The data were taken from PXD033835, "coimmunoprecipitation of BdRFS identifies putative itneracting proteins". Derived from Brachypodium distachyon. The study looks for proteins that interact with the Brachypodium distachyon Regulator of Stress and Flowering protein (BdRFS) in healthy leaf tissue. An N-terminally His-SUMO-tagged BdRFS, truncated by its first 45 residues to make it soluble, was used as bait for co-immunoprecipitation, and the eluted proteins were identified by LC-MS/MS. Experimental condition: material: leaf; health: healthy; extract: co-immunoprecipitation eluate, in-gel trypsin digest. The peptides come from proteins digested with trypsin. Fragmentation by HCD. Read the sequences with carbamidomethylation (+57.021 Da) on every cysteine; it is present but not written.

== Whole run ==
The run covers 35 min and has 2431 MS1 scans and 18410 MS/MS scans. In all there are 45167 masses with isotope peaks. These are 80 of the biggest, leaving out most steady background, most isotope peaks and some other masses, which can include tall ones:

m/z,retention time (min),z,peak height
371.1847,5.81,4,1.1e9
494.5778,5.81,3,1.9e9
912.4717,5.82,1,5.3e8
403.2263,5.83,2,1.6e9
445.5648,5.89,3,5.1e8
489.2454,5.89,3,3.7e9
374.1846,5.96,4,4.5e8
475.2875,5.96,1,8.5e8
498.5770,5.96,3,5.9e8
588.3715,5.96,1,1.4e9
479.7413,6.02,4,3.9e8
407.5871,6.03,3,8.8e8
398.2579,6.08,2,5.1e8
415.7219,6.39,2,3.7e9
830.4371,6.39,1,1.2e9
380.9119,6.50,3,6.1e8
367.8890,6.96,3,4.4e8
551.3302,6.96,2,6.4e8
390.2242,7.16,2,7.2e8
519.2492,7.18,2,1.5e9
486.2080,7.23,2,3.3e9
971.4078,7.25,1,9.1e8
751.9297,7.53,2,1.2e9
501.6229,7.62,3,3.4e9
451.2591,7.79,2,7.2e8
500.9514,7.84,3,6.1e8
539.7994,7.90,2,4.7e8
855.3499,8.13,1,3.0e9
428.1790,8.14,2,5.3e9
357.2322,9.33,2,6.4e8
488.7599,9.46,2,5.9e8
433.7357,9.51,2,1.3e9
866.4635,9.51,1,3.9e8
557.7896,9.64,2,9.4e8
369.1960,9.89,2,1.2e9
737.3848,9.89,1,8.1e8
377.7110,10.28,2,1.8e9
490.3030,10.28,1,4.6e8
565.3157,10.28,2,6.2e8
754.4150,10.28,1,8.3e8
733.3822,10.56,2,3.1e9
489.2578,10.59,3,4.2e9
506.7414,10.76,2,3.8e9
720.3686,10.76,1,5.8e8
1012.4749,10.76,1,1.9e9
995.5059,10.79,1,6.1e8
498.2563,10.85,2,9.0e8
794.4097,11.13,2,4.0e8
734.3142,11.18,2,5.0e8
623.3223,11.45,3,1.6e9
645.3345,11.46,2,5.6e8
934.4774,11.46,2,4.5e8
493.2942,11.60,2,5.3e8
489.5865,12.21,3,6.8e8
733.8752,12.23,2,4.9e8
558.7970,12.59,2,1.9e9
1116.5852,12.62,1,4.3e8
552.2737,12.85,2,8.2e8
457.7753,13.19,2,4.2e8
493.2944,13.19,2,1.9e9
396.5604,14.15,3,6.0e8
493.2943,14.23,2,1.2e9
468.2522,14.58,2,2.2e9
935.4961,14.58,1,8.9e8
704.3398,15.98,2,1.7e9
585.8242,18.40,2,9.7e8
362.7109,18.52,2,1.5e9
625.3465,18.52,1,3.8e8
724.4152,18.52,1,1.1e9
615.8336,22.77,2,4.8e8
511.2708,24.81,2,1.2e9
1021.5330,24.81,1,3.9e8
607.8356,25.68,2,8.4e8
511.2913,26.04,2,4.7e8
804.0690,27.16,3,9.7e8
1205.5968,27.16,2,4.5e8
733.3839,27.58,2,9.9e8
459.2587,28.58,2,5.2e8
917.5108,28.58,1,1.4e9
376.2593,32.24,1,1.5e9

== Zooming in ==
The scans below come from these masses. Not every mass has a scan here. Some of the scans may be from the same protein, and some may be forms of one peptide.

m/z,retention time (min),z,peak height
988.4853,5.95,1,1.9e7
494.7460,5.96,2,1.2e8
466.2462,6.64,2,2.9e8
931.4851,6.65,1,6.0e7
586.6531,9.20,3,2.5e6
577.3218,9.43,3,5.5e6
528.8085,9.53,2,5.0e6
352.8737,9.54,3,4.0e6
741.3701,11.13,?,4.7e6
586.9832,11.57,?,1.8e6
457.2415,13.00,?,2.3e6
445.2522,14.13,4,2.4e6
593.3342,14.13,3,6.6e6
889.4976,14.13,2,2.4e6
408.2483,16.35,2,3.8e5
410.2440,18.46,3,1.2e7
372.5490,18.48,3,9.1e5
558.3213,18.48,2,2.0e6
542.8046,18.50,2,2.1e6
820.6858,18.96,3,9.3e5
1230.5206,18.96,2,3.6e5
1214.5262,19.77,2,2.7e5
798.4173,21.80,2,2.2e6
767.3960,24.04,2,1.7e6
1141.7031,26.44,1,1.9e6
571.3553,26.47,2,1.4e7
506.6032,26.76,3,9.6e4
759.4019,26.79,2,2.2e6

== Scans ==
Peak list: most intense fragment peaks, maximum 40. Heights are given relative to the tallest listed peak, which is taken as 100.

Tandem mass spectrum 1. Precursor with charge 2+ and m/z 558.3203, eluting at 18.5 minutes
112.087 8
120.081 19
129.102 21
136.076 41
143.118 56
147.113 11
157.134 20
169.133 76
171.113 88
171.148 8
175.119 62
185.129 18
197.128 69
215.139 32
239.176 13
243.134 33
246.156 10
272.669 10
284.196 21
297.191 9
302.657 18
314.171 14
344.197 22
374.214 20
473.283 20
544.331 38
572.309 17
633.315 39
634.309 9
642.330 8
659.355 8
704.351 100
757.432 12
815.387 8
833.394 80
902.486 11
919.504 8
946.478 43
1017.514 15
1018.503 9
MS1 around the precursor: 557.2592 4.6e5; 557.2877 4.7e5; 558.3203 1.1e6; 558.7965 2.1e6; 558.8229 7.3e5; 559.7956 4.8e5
Sequences that fit:
1. PVFLDGGVRR | almost certain, 99%
Source protein: (S)-2-hydroxy-acid oxidase (LOC100842068, I1GMI4)
Ions assigned:
112.087 8 immonium R-17
120.081 19 immonium F
129.102 21 unassigned
136.076 41 unassigned
143.118 56 unassigned
147.113 11 unassigned
157.134 20 unassigned
169.133 76 a2
171.113 88 unassigned
171.148 8 unassigned
175.119 62 y1
185.129 18 unassigned
197.128 69 b2
215.139 32 unassigned
239.176 13 unassigned
243.134 33 unassigned
246.156 10 unassigned
272.669 10 y5^2
284.196 21 unassigned
297.191 9 unassigned
302.657 18 unassigned
314.171 14 unassigned
344.197 22 b3
374.214 20 unassigned
473.283 20 unassigned
544.331 38 y5
572.309 17 b5
633.315 39 unassigned
634.309 9 unassigned
642.330 8 y6-17
659.355 8 y6
704.351 100 unassigned
757.432 12 unassigned
815.387 8 unassigned
833.394 80 unassigned
902.486 11 y8-17
919.504 8 y8
946.478 43 unassigned
1017.514 15 unassigned
1018.503 9 unassigned

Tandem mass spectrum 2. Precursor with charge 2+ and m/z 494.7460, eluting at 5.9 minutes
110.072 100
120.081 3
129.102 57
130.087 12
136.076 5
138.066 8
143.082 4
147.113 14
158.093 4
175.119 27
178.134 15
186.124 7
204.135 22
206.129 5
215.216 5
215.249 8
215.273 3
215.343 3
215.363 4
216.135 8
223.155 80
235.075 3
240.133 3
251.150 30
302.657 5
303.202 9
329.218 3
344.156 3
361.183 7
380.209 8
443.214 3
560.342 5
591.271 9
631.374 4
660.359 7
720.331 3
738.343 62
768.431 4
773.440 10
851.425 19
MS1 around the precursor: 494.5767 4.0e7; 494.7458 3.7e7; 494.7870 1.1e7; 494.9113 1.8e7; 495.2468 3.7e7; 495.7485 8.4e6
Sequences that fit:
1. HIFTEADR | almost certain, 99%
Source protein: (S)-2-hydroxy-acid oxidase (LOC100842068, I1GMI4)
Ions assigned:
110.072 100 immonium H
120.081 3 immonium F
129.102 57 unassigned
130.087 12 unassigned
136.076 5 unassigned
138.066 8 unassigned
143.082 4 unassigned
147.113 14 unassigned
158.093 4 y1-17
175.119 27 y1
178.134 15 unassigned
186.124 7 unassigned
204.135 22 unassigned
206.129 5 unassigned
215.216 5 unassigned
215.249 8 unassigned
215.273 3 unassigned
215.343 3 unassigned
215.363 4 unassigned
216.135 8 unassigned
223.155 80 a2
235.075 3 unassigned
240.133 3 unassigned
251.150 30 b2
302.657 5 unassigned
303.202 9 unassigned
329.218 3 unassigned
344.156 3 y3-17
361.183 7 y3
380.209 8 b3-18
443.214 3 unassigned
560.342 5 unassigned
591.271 9 y5
631.374 4 unassigned
660.359 7 unassigned
720.331 3 y6-18
738.343 62 y6
768.431 4 unassigned
773.440 10 unassigned
851.425 19 y7

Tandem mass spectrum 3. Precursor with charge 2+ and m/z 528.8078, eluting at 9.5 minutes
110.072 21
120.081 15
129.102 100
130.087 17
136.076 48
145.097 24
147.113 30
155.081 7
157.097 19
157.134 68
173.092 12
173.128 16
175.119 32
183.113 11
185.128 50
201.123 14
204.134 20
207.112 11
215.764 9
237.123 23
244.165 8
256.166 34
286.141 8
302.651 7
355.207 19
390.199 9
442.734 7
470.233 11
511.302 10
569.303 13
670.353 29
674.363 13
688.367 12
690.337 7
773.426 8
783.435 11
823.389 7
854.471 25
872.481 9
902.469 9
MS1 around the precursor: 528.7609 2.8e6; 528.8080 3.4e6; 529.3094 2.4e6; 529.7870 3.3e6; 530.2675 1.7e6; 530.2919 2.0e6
Sequences that fit:
1. AIALTVDTPR | highly likely, 90%
Source protein: (S)-2-hydroxy-acid oxidase (LOC100842068, I1GMI4)
Ions assigned:
110.072 21 unassigned
120.081 15 unassigned
129.102 100 unassigned
130.087 17 unassigned
136.076 48 unassigned
145.097 24 unassigned
147.113 30 unassigned
155.081 7 unassigned
157.097 19 unassigned
157.134 68 a2
173.092 12 unassigned
173.128 16 unassigned
175.119 32 y1
183.113 11 unassigned
185.128 50 b2
201.123 14 unassigned
204.134 20 unassigned
207.112 11 unassigned
215.764 9 unassigned
237.123 23 unassigned
244.165 8 unassigned
256.166 34 b3
286.141 8 unassigned
302.651 7 unassigned
355.207 19 y3-18
390.199 9 unassigned
442.734 7 unassigned
470.233 11 y4-18
511.302 10 unassigned
569.303 13 y5-18
670.353 29 y6-18
674.363 13 unassigned
688.367 12 y6
690.337 7 unassigned
773.426 8 unassigned
783.435 11 y7-18
823.389 7 unassigned
854.471 25 y8-18
872.481 9 y8
902.469 9 unassigned

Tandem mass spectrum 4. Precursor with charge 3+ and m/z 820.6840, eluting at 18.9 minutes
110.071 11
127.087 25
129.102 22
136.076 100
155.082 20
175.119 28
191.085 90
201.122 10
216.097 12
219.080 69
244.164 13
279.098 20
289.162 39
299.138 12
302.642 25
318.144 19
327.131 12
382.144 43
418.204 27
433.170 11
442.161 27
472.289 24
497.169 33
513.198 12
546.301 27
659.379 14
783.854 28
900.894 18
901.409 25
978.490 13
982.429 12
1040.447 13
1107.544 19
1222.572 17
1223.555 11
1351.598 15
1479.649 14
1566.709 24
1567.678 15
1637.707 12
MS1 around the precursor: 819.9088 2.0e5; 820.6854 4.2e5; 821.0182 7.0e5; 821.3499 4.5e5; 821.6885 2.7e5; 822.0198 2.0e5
Sequences that fit:
1. M(ox)AYDYYASGAEDEW(diox)TLKENR | highly likely, 85%
2. something else | less likely, 15%
Source protein: (S)-2-hydroxy-acid oxidase (LOC100842068, I1GMI4)
Ions assigned:
110.071 11 unassigned
127.087 25 unassigned
129.102 22 unassigned
136.076 100 immonium Y
155.082 20 b2-64
175.119 28 y1
191.085 90 a2
201.122 10 unassigned
216.097 12 int. ASG
219.080 69 b2
244.164 13 unassigned
279.098 20 int. YD
289.162 39 y2
299.138 12 int. YY-28
302.642 25 unassigned
318.144 19 b3-64
327.131 12 int. YY
382.144 43 b3
418.204 27 y3
433.170 11 b4-64
442.161 27 int. YDY
472.289 24 unassigned
497.169 33 b4
513.198 12 int. AYDY
546.301 27 y4
659.379 14 y5
783.854 28 y13^2
900.894 18 y15^2
901.409 25 unassigned
978.490 13 y7
982.429 12 y16^2
1040.447 13 unassigned
1107.544 19 y8
1222.572 17 y9
1223.555 11 unassigned
1351.598 15 y10
1479.649 14 y12
1566.709 24 y13
1567.678 15 unassigned
1637.707 12 unassigned

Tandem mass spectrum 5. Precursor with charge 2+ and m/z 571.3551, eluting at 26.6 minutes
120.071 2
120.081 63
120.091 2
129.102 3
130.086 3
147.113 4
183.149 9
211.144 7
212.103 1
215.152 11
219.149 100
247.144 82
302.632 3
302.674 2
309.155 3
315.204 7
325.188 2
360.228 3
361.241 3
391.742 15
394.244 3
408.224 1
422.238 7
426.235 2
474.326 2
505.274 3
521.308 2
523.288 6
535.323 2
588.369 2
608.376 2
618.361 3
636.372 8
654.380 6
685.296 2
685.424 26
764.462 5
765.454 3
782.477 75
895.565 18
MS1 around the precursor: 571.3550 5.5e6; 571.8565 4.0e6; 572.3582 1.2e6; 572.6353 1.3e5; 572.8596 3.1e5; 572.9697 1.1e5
Sequences that fit:
1. FVLPPNLTLK | almost certain, 99%
Source protein: (S)-2-hydroxy-acid oxidase (LOC100842068, I1GMI4)
Ions assigned:
120.071 2 unassigned
120.081 63 immonium F
120.091 2 unassigned
129.102 3 y1-18
130.086 3 y1-17
147.113 4 y1
183.149 9 int. LP-28
211.144 7 int. LP
212.103 1 int. PN
215.152 11 unassigned
219.149 100 a2
247.144 82 b2
302.632 3 unassigned
302.674 2 unassigned
309.155 3 int. PPN
315.204 7 unassigned
325.188 2 int. PNL
360.228 3 b3
361.241 3 y3
391.742 15 y7^2
394.244 3 unassigned
408.224 1 unassigned
422.238 7 int. LPPN
426.235 2 int. PNLT
474.326 2 y4
505.274 3 unassigned
521.308 2 unassigned
523.288 6 int. PPNLT
535.323 2 unassigned
588.369 2 y5
608.376 2 unassigned
618.361 3 unassigned
636.372 8 int. PPNLTL
654.380 6 unassigned
685.296 2 unassigned
685.424 26 y6
764.462 5 y7-18
765.454 3 y7-17
782.477 75 y7
895.565 18 y8

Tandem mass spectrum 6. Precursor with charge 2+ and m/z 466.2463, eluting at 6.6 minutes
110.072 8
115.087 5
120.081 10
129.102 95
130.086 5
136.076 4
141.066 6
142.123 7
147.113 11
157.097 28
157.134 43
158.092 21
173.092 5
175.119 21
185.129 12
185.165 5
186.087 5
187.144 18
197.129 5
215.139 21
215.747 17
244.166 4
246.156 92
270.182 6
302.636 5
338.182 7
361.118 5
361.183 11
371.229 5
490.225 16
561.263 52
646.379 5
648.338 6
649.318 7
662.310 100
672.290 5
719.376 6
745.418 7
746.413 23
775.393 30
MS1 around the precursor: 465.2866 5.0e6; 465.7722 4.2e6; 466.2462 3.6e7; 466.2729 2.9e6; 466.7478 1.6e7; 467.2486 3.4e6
Sequences that fit:
1. GVITAEDAR | almost certain, 99%
Source protein: (S)-2-hydroxy-acid oxidase (LOC100842068, I1GMI4)
Ions assigned:
110.072 8 unassigned
115.087 5 unassigned
120.081 10 unassigned
129.102 95 a2
130.086 5 unassigned
136.076 4 unassigned
141.066 6 unassigned
142.123 7 unassigned
147.113 11 unassigned
157.097 28 b2
157.134 43 unassigned
158.092 21 y1-17
173.092 5 int. TA
175.119 21 y1
185.129 12 unassigned
185.165 5 unassigned
186.087 5 unassigned
187.144 18 int. IT-28
197.129 5 int. IT-18
215.139 21 int. IT
215.747 17 unassigned
244.166 4 unassigned
246.156 92 y2
270.182 6 b3
302.636 5 unassigned
338.182 7 unassigned
361.118 5 unassigned
361.183 11 y3
371.229 5 b4
490.225 16 y4
561.263 52 y5
646.379 5 unassigned
648.338 6 unassigned
649.318 7 unassigned
662.310 100 y6
672.290 5 unassigned
719.376 6 unassigned
745.418 7 unassigned
746.413 23 unassigned
775.393 30 y7

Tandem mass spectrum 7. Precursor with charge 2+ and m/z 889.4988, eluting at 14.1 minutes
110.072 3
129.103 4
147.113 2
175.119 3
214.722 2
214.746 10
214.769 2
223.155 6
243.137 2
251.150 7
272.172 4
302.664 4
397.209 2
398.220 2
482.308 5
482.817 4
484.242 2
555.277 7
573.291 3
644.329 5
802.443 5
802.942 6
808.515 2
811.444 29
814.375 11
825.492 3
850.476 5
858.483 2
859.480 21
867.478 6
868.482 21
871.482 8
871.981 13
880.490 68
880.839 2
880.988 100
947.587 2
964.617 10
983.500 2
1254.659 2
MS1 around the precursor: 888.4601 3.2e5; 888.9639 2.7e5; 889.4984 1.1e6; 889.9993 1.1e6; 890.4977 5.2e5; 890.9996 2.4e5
Sequences that fit:
1. HIFTEADRLGRPLPR | almost certain, 99%
Source protein: (S)-2-hydroxy-acid oxidase (LOC100842068, I1GMI4)
Ions assigned:
110.072 3 immonium H
129.103 4 unassigned
147.113 2 unassigned
175.119 3 y1
214.722 2 unassigned
214.746 10 unassigned
214.769 2 unassigned
223.155 6 a2
243.137 2 unassigned
251.150 7 b2
272.172 4 y2
302.664 4 unassigned
397.209 2 unassigned
398.220 2 b3
482.308 5 y4
482.817 4 y8^2
484.242 2 unassigned
555.277 7 unassigned
573.291 3 unassigned
644.329 5 unassigned
802.443 5 b14^2
802.942 6 b14^2+i
808.515 2 y7
811.444 29 unassigned
814.375 11 b7
825.492 3 unassigned
850.476 5 unassigned
858.483 2 unassigned
859.480 21 unassigned
867.478 6 unassigned
868.482 21 unassigned
871.482 8 unassigned
871.981 13 unassigned
880.490 68 precursor-18^2
880.839 2 unassigned
880.988 100 precursor-17^2
947.587 2 y8-17
964.617 10 y8
983.500 2 unassigned
1254.659 2 unassigned

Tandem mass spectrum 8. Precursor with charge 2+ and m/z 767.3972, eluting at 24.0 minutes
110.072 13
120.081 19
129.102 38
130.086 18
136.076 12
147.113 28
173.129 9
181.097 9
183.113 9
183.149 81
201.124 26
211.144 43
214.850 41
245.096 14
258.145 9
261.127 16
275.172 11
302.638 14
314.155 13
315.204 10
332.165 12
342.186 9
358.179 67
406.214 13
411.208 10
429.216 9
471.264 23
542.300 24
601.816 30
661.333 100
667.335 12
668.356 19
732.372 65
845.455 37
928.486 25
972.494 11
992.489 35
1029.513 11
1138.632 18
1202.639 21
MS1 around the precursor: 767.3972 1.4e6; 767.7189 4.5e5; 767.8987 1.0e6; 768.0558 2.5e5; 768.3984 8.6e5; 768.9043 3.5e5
Sequences that fit:
1. LSMPIM(ox)IAPSAMQK | almost certain, 99%
Source protein: a variant or close relative of (S)-2-hydroxy-acid oxidase (LOC100842068, I1GMI4)
Ions assigned:
110.072 13 unassigned
120.081 19 unassigned
129.102 38 y1-18
130.086 18 y1-17
136.076 12 unassigned
147.113 28 y1
173.129 9 a2
181.097 9 unassigned
183.113 9 b2-18
183.149 81 int. PI-28
201.124 26 b2
211.144 43 int. PI
214.850 41 unassigned
245.096 14 unassigned
258.145 9 y2-17
261.127 16 int. IM(ox)
275.172 11 y2
302.638 14 unassigned
314.155 13 b3-18
315.204 10 unassigned
332.165 12 b3
342.186 9 int. MPI
358.179 67 y7-17^2
406.214 13 y3
411.208 10 b4-18
429.216 9 b4
471.264 23 int. PIM(ox)I
542.300 24 b5
601.816 30 y11^2
661.333 100 y6
667.335 12 y12^2
668.356 19 unassigned
732.372 65 y7
845.455 37 y8
928.486 25 y9-64
972.494 11 unassigned
992.489 35 y9
1029.513 11 unassigned
1138.632 18 y11-64
1202.639 21 y11

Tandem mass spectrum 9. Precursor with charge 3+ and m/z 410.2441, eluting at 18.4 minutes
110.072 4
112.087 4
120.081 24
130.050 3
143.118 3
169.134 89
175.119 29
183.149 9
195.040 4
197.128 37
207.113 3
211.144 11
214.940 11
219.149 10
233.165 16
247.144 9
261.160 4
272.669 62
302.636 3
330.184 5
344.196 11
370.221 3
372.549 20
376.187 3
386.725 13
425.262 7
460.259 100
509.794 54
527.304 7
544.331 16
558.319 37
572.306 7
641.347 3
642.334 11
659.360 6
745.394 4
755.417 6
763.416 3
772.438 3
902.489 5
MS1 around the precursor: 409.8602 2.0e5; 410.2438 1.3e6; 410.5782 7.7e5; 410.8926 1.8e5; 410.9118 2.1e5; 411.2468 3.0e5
Sequences that fit:
1. LPVFLDGGVRR | about even, 50%
2. IPVFLDGGVRR | about even, 50%
The sequence fits with Ile and with Leu.
Source protein: (S)-2-hydroxy-acid oxidase (LOC100842068, I1GMI4)
Ions assigned, assuming the first:
110.072 4 unassigned
112.087 4 immonium R-17
120.081 24 immonium F
130.050 3 unassigned
143.118 3 unassigned
169.134 89 int. PV-28
175.119 29 y1
183.149 9 a2
195.040 4 unassigned
197.128 37 int. PV
207.113 3 unassigned
211.144 11 b2
214.940 11 unassigned
219.149 10 int. VF-28
233.165 16 int. FL-28
247.144 9 int. VF
261.160 4 int. FL
272.669 62 y5^2
302.636 3 unassigned
330.184 5 y6^2
344.196 11 int. PVF
370.221 3 int. GGVR
372.549 20 y10^3
376.187 3 int. FLD
386.725 13 y7^2
425.262 7 unassigned
460.259 100 y8^2
509.794 54 y9^2
527.304 7 y5-17
544.331 16 y5
558.319 37 y10^2
572.306 7 int. PVFLD
641.347 3 y6-18
642.334 11 y6-17
659.360 6 y6
745.394 4 unassigned
755.417 6 y7-17
763.416 3 unassigned
772.438 3 y7
902.489 5 y8-17

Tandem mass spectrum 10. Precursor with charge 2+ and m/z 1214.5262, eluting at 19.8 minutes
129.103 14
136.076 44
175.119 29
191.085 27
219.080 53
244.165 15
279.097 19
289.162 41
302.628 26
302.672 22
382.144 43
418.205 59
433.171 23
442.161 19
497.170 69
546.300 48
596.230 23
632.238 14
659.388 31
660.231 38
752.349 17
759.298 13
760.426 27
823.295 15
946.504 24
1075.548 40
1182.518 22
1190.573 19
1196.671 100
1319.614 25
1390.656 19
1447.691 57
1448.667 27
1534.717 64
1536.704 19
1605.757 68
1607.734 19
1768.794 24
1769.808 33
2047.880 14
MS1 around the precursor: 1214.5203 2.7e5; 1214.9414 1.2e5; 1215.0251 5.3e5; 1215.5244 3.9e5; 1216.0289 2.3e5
Against scan 4, the neutral mass is about 31.99 Da lighter. The peaks in common include that scan's b2, b3, b4, y1, y2, y3, y4 and y5. Shifted by that mass: that scan's y7 to 946.50, y8 to 1075.55, y9 to 1190.57, y10 to 1319.61, y13 to 1534.72.
Sequences that fit:
1. M(ox)AYDYYASGAEDEWTLKENR | almost certain, 99%
Source protein: (S)-2-hydroxy-acid oxidase (LOC100842068, I1GMI4)
Ions assigned:
129.103 14 unassigned
136.076 44 immonium Y
175.119 29 y1
191.085 27 a2
219.080 53 b2
244.165 15 unassigned
279.097 19 int. YD
289.162 41 y2
302.628 26 unassigned
302.672 22 unassigned
382.144 43 b3
418.205 59 y3
433.171 23 b4-64
442.161 19 int. YDY
497.170 69 b4
546.300 48 y4
596.230 23 unassigned
632.238 14 a5
659.388 31 y5
660.231 38 b5
752.349 17 unassigned
759.298 13 b6-64
760.426 27 y6
823.295 15 b6
946.504 24 y7
1075.548 40 y8
1182.518 22 precursor-64^2
1190.573 19 y9
1196.671 100 unassigned
1319.614 25 y10
1390.656 19 y11
1447.691 57 y12
1448.667 27 unassigned
1534.717 64 y13
1536.704 19 unassigned
1605.757 68 y14
1607.734 19 unassigned
1768.794 24 y15
1769.808 33 y15+i
2047.880 14 unassigned

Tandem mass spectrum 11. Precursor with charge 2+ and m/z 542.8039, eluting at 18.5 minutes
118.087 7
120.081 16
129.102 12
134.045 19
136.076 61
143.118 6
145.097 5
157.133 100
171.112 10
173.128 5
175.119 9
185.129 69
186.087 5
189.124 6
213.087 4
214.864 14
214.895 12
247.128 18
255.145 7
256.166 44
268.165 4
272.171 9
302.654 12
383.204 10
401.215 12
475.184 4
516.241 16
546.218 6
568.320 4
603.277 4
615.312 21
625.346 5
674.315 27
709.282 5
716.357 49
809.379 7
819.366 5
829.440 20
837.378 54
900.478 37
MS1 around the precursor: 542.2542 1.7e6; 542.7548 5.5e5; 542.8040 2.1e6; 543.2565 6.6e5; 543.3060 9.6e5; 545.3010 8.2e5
Relative to scan 3, the neutral mass is about 27.99 Da heavier. Shared peaks include scan 3's b2, b3 and y1. Shifted by that mass: scan 3's y6 to 716.36, y8 to 900.48.
Sequences that fit:
1. AIALTVDT(fo)PR | highly likely, 90%
Source protein: (S)-2-hydroxy-acid oxidase (LOC100842068, I1GMI4)
Ions assigned:
118.087 7 unassigned
120.081 16 unassigned
129.102 12 unassigned
134.045 19 unassigned
136.076 61 unassigned
143.118 6 unassigned
145.097 5 unassigned
157.133 100 a2
171.112 10 unassigned
173.128 5 unassigned
175.119 9 y1
185.129 69 b2
186.087 5 unassigned
189.124 6 unassigned
213.087 4 unassigned
214.864 14 unassigned
214.895 12 unassigned
247.128 18 unassigned
255.145 7 y2-17
256.166 44 b3
268.165 4 unassigned
272.171 9 y2
302.654 12 unassigned
383.204 10 y3-18
401.215 12 y3
475.184 4 unassigned
516.241 16 y4
546.218 6 unassigned
568.320 4 unassigned
603.277 4 unassigned
615.312 21 y5
625.346 5 unassigned
674.315 27 unassigned
709.282 5 unassigned
716.357 49 y6
809.379 7 unassigned
819.366 5 unassigned
829.440 20 y7
837.378 54 unassigned
900.478 37 y8

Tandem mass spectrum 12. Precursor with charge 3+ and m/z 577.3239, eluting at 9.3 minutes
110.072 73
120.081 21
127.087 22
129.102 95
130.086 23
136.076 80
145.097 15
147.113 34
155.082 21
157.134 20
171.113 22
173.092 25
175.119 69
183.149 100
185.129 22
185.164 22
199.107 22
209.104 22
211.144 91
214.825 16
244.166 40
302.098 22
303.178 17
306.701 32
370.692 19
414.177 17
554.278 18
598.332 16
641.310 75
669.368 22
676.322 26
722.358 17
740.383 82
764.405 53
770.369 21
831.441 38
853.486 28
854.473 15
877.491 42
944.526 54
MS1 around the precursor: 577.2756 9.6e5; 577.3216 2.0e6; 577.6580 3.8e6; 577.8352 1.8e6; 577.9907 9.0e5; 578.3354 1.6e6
Sequences that fit:
1. LAVHSGAAGIIVSNHGAR | highly likely, 90%
Source protein: (S)-2-hydroxy-acid oxidase (LOC100842068, I1GMI4)
Ions assigned:
110.072 73 immonium H
120.081 21 unassigned
127.087 22 unassigned
129.102 95 unassigned
130.086 23 unassigned
136.076 80 unassigned
145.097 15 unassigned
147.113 34 unassigned
155.082 21 unassigned
157.134 20 a2
171.113 22 unassigned
173.092 25 unassigned
175.119 69 y1
183.149 100 unassigned
185.129 22 b2
185.164 22 unassigned
199.107 22 unassigned
209.104 22 unassigned
211.144 91 unassigned
214.825 16 unassigned
244.166 40 unassigned
302.098 22 unassigned
303.178 17 y3
306.701 32 unassigned
370.692 19 y7^2
414.177 17 unassigned
554.278 18 y5
598.332 16 unassigned
641.310 75 y6
669.368 22 unassigned
676.322 26 unassigned
722.358 17 unassigned
740.383 82 y7
764.405 53 b9
770.369 21 unassigned
831.441 38 unassigned
853.486 28 unassigned
854.473 15 unassigned
877.491 42 b10
944.526 54 unassigned

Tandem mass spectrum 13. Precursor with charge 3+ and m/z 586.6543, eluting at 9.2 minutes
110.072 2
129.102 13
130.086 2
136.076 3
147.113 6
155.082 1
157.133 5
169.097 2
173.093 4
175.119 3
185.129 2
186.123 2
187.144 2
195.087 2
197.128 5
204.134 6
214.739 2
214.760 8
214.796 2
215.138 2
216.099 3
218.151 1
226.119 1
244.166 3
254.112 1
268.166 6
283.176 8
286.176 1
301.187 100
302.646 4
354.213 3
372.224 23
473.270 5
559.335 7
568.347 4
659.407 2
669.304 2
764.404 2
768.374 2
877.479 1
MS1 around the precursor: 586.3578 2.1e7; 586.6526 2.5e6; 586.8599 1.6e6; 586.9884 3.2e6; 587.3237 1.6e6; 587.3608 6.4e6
Sequences that fit:
1. LAVHSGAAGIIVS(fo)NHGAR | less likely, 35%
2. something else | more likely than not, 65%
Source protein: (S)-2-hydroxy-acid oxidase (LOC100842068, I1GMI4), if the peptide is right
Ions assigned:
110.072 2 immonium H
129.102 13 unassigned
130.086 2 unassigned
136.076 3 unassigned
147.113 6 unassigned
155.082 1 unassigned
157.133 5 a2
169.097 2 unassigned
173.093 4 unassigned
175.119 3 y1
185.129 2 b2
186.123 2 unassigned
187.144 2 unassigned
195.087 2 unassigned
197.128 5 unassigned
204.134 6 unassigned
214.739 2 unassigned
214.760 8 unassigned
214.796 2 unassigned
215.138 2 unassigned
216.099 3 unassigned
218.151 1 unassigned
226.119 1 unassigned
244.166 3 unassigned
254.112 1 unassigned
268.166 6 unassigned
283.176 8 unassigned
286.176 1 unassigned
301.187 100 unassigned
302.646 4 unassigned
354.213 3 unassigned
372.224 23 unassigned
473.270 5 unassigned
559.335 7 unassigned
568.347 4 unassigned
659.407 2 unassigned
669.304 2 y6
764.404 2 b9
768.374 2 y7
877.479 1 unassigned

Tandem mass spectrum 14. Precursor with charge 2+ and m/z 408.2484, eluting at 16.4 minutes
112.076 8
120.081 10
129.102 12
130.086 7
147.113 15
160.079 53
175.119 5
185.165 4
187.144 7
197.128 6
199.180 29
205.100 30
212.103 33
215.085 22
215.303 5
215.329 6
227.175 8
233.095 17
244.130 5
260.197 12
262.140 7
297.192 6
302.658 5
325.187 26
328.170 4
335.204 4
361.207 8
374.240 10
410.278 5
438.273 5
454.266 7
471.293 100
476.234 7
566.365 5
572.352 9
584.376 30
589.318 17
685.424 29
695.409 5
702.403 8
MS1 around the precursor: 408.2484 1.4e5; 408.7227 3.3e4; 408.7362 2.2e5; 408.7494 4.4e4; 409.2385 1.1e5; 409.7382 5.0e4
Sequences that fit:
1. ILIDVS(fo)K | highly likely, 90%
Source protein: a variant or close relative of (S)-2-hydroxy-acid oxidase (LOC100842068, I1GMI4)
Ions assigned:
112.076 8 unassigned
120.081 10 unassigned
129.102 12 y1-18
130.086 7 y1-17
147.113 15 y1
160.079 53 unassigned
175.119 5 unassigned
185.165 4 unassigned
187.144 7 unassigned
197.128 6 unassigned
199.180 29 a2
205.100 30 unassigned
212.103 33 unassigned
215.085 22 unassigned
215.303 5 unassigned
215.329 6 unassigned
227.175 8 b2
233.095 17 unassigned
244.130 5 y2-18
260.197 12 unassigned
262.140 7 y2
297.192 6 unassigned
302.658 5 unassigned
325.187 26 unassigned
328.170 4 unassigned
335.204 4 unassigned
361.207 8 y3
374.240 10 unassigned
410.278 5 unassigned
438.273 5 unassigned
454.266 7 unassigned
471.293 100 unassigned
476.234 7 y4
566.365 5 unassigned
572.352 9 unassigned
584.376 30 unassigned
589.318 17 y5
685.424 29 unassigned
695.409 5 unassigned
702.403 8 y6

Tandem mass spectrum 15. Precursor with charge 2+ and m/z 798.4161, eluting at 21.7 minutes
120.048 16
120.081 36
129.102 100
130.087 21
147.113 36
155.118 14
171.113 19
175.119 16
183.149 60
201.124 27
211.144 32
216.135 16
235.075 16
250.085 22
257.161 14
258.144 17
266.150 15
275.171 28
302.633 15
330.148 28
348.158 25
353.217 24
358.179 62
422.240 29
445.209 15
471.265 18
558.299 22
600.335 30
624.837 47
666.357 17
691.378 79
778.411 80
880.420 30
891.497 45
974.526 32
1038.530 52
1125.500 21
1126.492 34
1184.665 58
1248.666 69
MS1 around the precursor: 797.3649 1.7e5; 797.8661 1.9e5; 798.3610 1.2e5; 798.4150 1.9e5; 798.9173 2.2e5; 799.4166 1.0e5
Sequences that fit:
1. ISM(ox)PIM(ox)ISPTAFQK | almost certain, 99%
Source protein: (S)-2-hydroxy-acid oxidase (LOC100842068, I1GMI4)
Ions assigned:
120.048 16 unassigned
120.081 36 immonium F
129.102 100 y1-18
130.087 21 y1-17
147.113 36 y1
155.118 14 unassigned
171.113 19 unassigned
175.119 16 unassigned
183.149 60 int. PI-28
201.124 27 b2
211.144 32 int. PI
216.135 16 unassigned
235.075 16 int. SM(ox)
250.085 22 unassigned
257.161 14 y2-18
258.144 17 y2-17
266.150 15 unassigned
275.171 28 y2
302.633 15 unassigned
330.148 28 b3-18
348.158 25 b3
353.217 24 unassigned
358.179 62 int. M(ox)PI
422.240 29 y3
445.209 15 b4
471.265 18 int. PIM(ox)I
558.299 22 b5
600.335 30 unassigned
624.837 47 y11^2
666.357 17 unassigned
691.378 79 y6
778.411 80 y7
880.420 30 unassigned
891.497 45 y8
974.526 32 y9-64
1038.530 52 y9
1125.500 21 unassigned
1126.492 34 unassigned
1184.665 58 y11-64
1248.666 69 y11

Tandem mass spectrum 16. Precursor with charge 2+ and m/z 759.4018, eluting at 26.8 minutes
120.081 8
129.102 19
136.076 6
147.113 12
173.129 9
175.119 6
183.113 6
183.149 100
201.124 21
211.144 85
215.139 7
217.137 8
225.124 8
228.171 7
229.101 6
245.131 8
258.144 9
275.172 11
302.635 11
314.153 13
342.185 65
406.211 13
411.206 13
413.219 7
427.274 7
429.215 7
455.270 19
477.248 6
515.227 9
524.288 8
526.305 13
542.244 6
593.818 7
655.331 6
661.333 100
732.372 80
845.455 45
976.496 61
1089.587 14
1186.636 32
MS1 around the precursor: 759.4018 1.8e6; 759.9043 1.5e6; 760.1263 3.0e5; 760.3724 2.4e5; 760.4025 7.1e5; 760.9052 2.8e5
Against scan 8, this peptide measures about 15.99 Da lighter. Shared peaks include scan 8's b2, b4, y1, y2, y3, y6, y7 and y8. Shifted by that mass, divided by the ion's charge: scan 8's y9 to 976.50, y11 to 1186.64, y11^2 to 593.82.
Sequences that fit:
1. LSMPIMIAPSAMQK | almost certain, 99%
Source protein: a variant or close relative of (S)-2-hydroxy-acid oxidase (LOC100842068, I1GMI4)
Ions assigned:
120.081 8 unassigned
129.102 19 y1-18
136.076 6 unassigned
147.113 12 y1
173.129 9 a2
175.119 6 unassigned
183.113 6 b2-18
183.149 100 int. PI-28
201.124 21 b2
211.144 85 int. PI
215.139 7 unassigned
217.137 8 int. IM-28
225.124 8 unassigned
228.171 7 unassigned
229.101 6 int. MP
245.131 8 int. IM
258.144 9 y2-17
275.172 11 y2
302.635 11 unassigned
314.153 13 b3-18
342.185 65 int. MPI
406.211 13 y3
411.206 13 b4-18
413.219 7 int. MIAP
427.274 7 unassigned
429.215 7 b4
455.270 19 int. PIMI
477.248 6 y4
515.227 9 int. PSAMQ
524.288 8 b5-18
526.305 13 int. PIMIA
542.244 6 unassigned
593.818 7 y11^2
655.331 6 b6-18
661.333 100 y6
732.372 80 y7
845.455 45 y8
976.496 61 y9
1089.587 14 y10
1186.636 32 y11

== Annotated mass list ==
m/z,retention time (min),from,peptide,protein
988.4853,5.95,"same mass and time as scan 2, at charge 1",HIFTEADR,(S)-2-hydroxy-acid oxidase (I1GMI4)
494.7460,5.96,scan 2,HIFTEADR,(S)-2-hydroxy-acid oxidase (I1GMI4)
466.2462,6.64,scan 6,GVITAEDAR,(S)-2-hydroxy-acid oxidase (I1GMI4)
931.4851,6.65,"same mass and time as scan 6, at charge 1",GVITAEDAR,(S)-2-hydroxy-acid oxidase (I1GMI4)
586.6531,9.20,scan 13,LAVHSGAAGIIVS(fo)NHGAR (only a guess),"(S)-2-hydroxy-acid oxidase (I1GMI4), if the peptide is right"
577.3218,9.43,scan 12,LAVHSGAAGIIVSNHGAR,(S)-2-hydroxy-acid oxidase (I1GMI4)
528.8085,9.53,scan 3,AIALTVDTPR,(S)-2-hydroxy-acid oxidase (I1GMI4)
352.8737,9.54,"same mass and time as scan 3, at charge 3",AIALTVDTPR,(S)-2-hydroxy-acid oxidase (I1GMI4)
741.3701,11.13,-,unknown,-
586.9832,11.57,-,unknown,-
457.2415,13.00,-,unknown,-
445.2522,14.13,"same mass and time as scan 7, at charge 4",HIFTEADRLGRPLPR,(S)-2-hydroxy-acid oxidase (I1GMI4)
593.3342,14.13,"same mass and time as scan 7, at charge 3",HIFTEADRLGRPLPR,(S)-2-hydroxy-acid oxidase (I1GMI4)
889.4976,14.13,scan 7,HIFTEADRLGRPLPR,(S)-2-hydroxy-acid oxidase (I1GMI4)
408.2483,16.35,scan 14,ILIDVS(fo)K,a variant or close relative of (S)-2-hydroxy-acid oxidase (I1GMI4)
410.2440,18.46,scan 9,LPVFLDGGVRR (I or L uncertain),(S)-2-hydroxy-acid oxidase (I1GMI4)
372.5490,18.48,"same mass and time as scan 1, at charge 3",PVFLDGGVRR,(S)-2-hydroxy-acid oxidase (I1GMI4)
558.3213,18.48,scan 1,PVFLDGGVRR,(S)-2-hydroxy-acid oxidase (I1GMI4)
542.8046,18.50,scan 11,AIALTVDT(fo)PR,(S)-2-hydroxy-acid oxidase (I1GMI4)
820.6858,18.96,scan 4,M(ox)AYDYYASGAEDEW(diox)TLKENR,(S)-2-hydroxy-acid oxidase (I1GMI4)
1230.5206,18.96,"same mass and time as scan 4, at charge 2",M(ox)AYDYYASGAEDEW(diox)TLKENR,(S)-2-hydroxy-acid oxidase (I1GMI4)
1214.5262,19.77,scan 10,M(ox)AYDYYASGAEDEWTLKENR,(S)-2-hydroxy-acid oxidase (I1GMI4)
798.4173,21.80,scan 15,ISM(ox)PIM(ox)ISPTAFQK,(S)-2-hydroxy-acid oxidase (I1GMI4)
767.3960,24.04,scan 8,LSMPIM(ox)IAPSAMQK,a variant or close relative of (S)-2-hydroxy-acid oxidase (I1GMI4)
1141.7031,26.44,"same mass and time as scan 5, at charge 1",FVLPPNLTLK,(S)-2-hydroxy-acid oxidase (I1GMI4)
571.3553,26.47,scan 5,FVLPPNLTLK,(S)-2-hydroxy-acid oxidase (I1GMI4)
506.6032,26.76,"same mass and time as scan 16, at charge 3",LSMPIMIAPSAMQK,a variant or close relative of (S)-2-hydroxy-acid oxidase (I1GMI4)
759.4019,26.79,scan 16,LSMPIMIAPSAMQK,a variant or close relative of (S)-2-hydroxy-acid oxidase (I1GMI4)

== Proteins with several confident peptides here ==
- Scans 1, 2, 3, 4, 5, 6, 7, 8, 9, 10, 11, 12, 14, 15 and 16: 12 peptides of (S)-2-hydroxy-acid oxidase (LOC100842068, I1GMI4) or of its close relatives. Scan 13 may belong here too.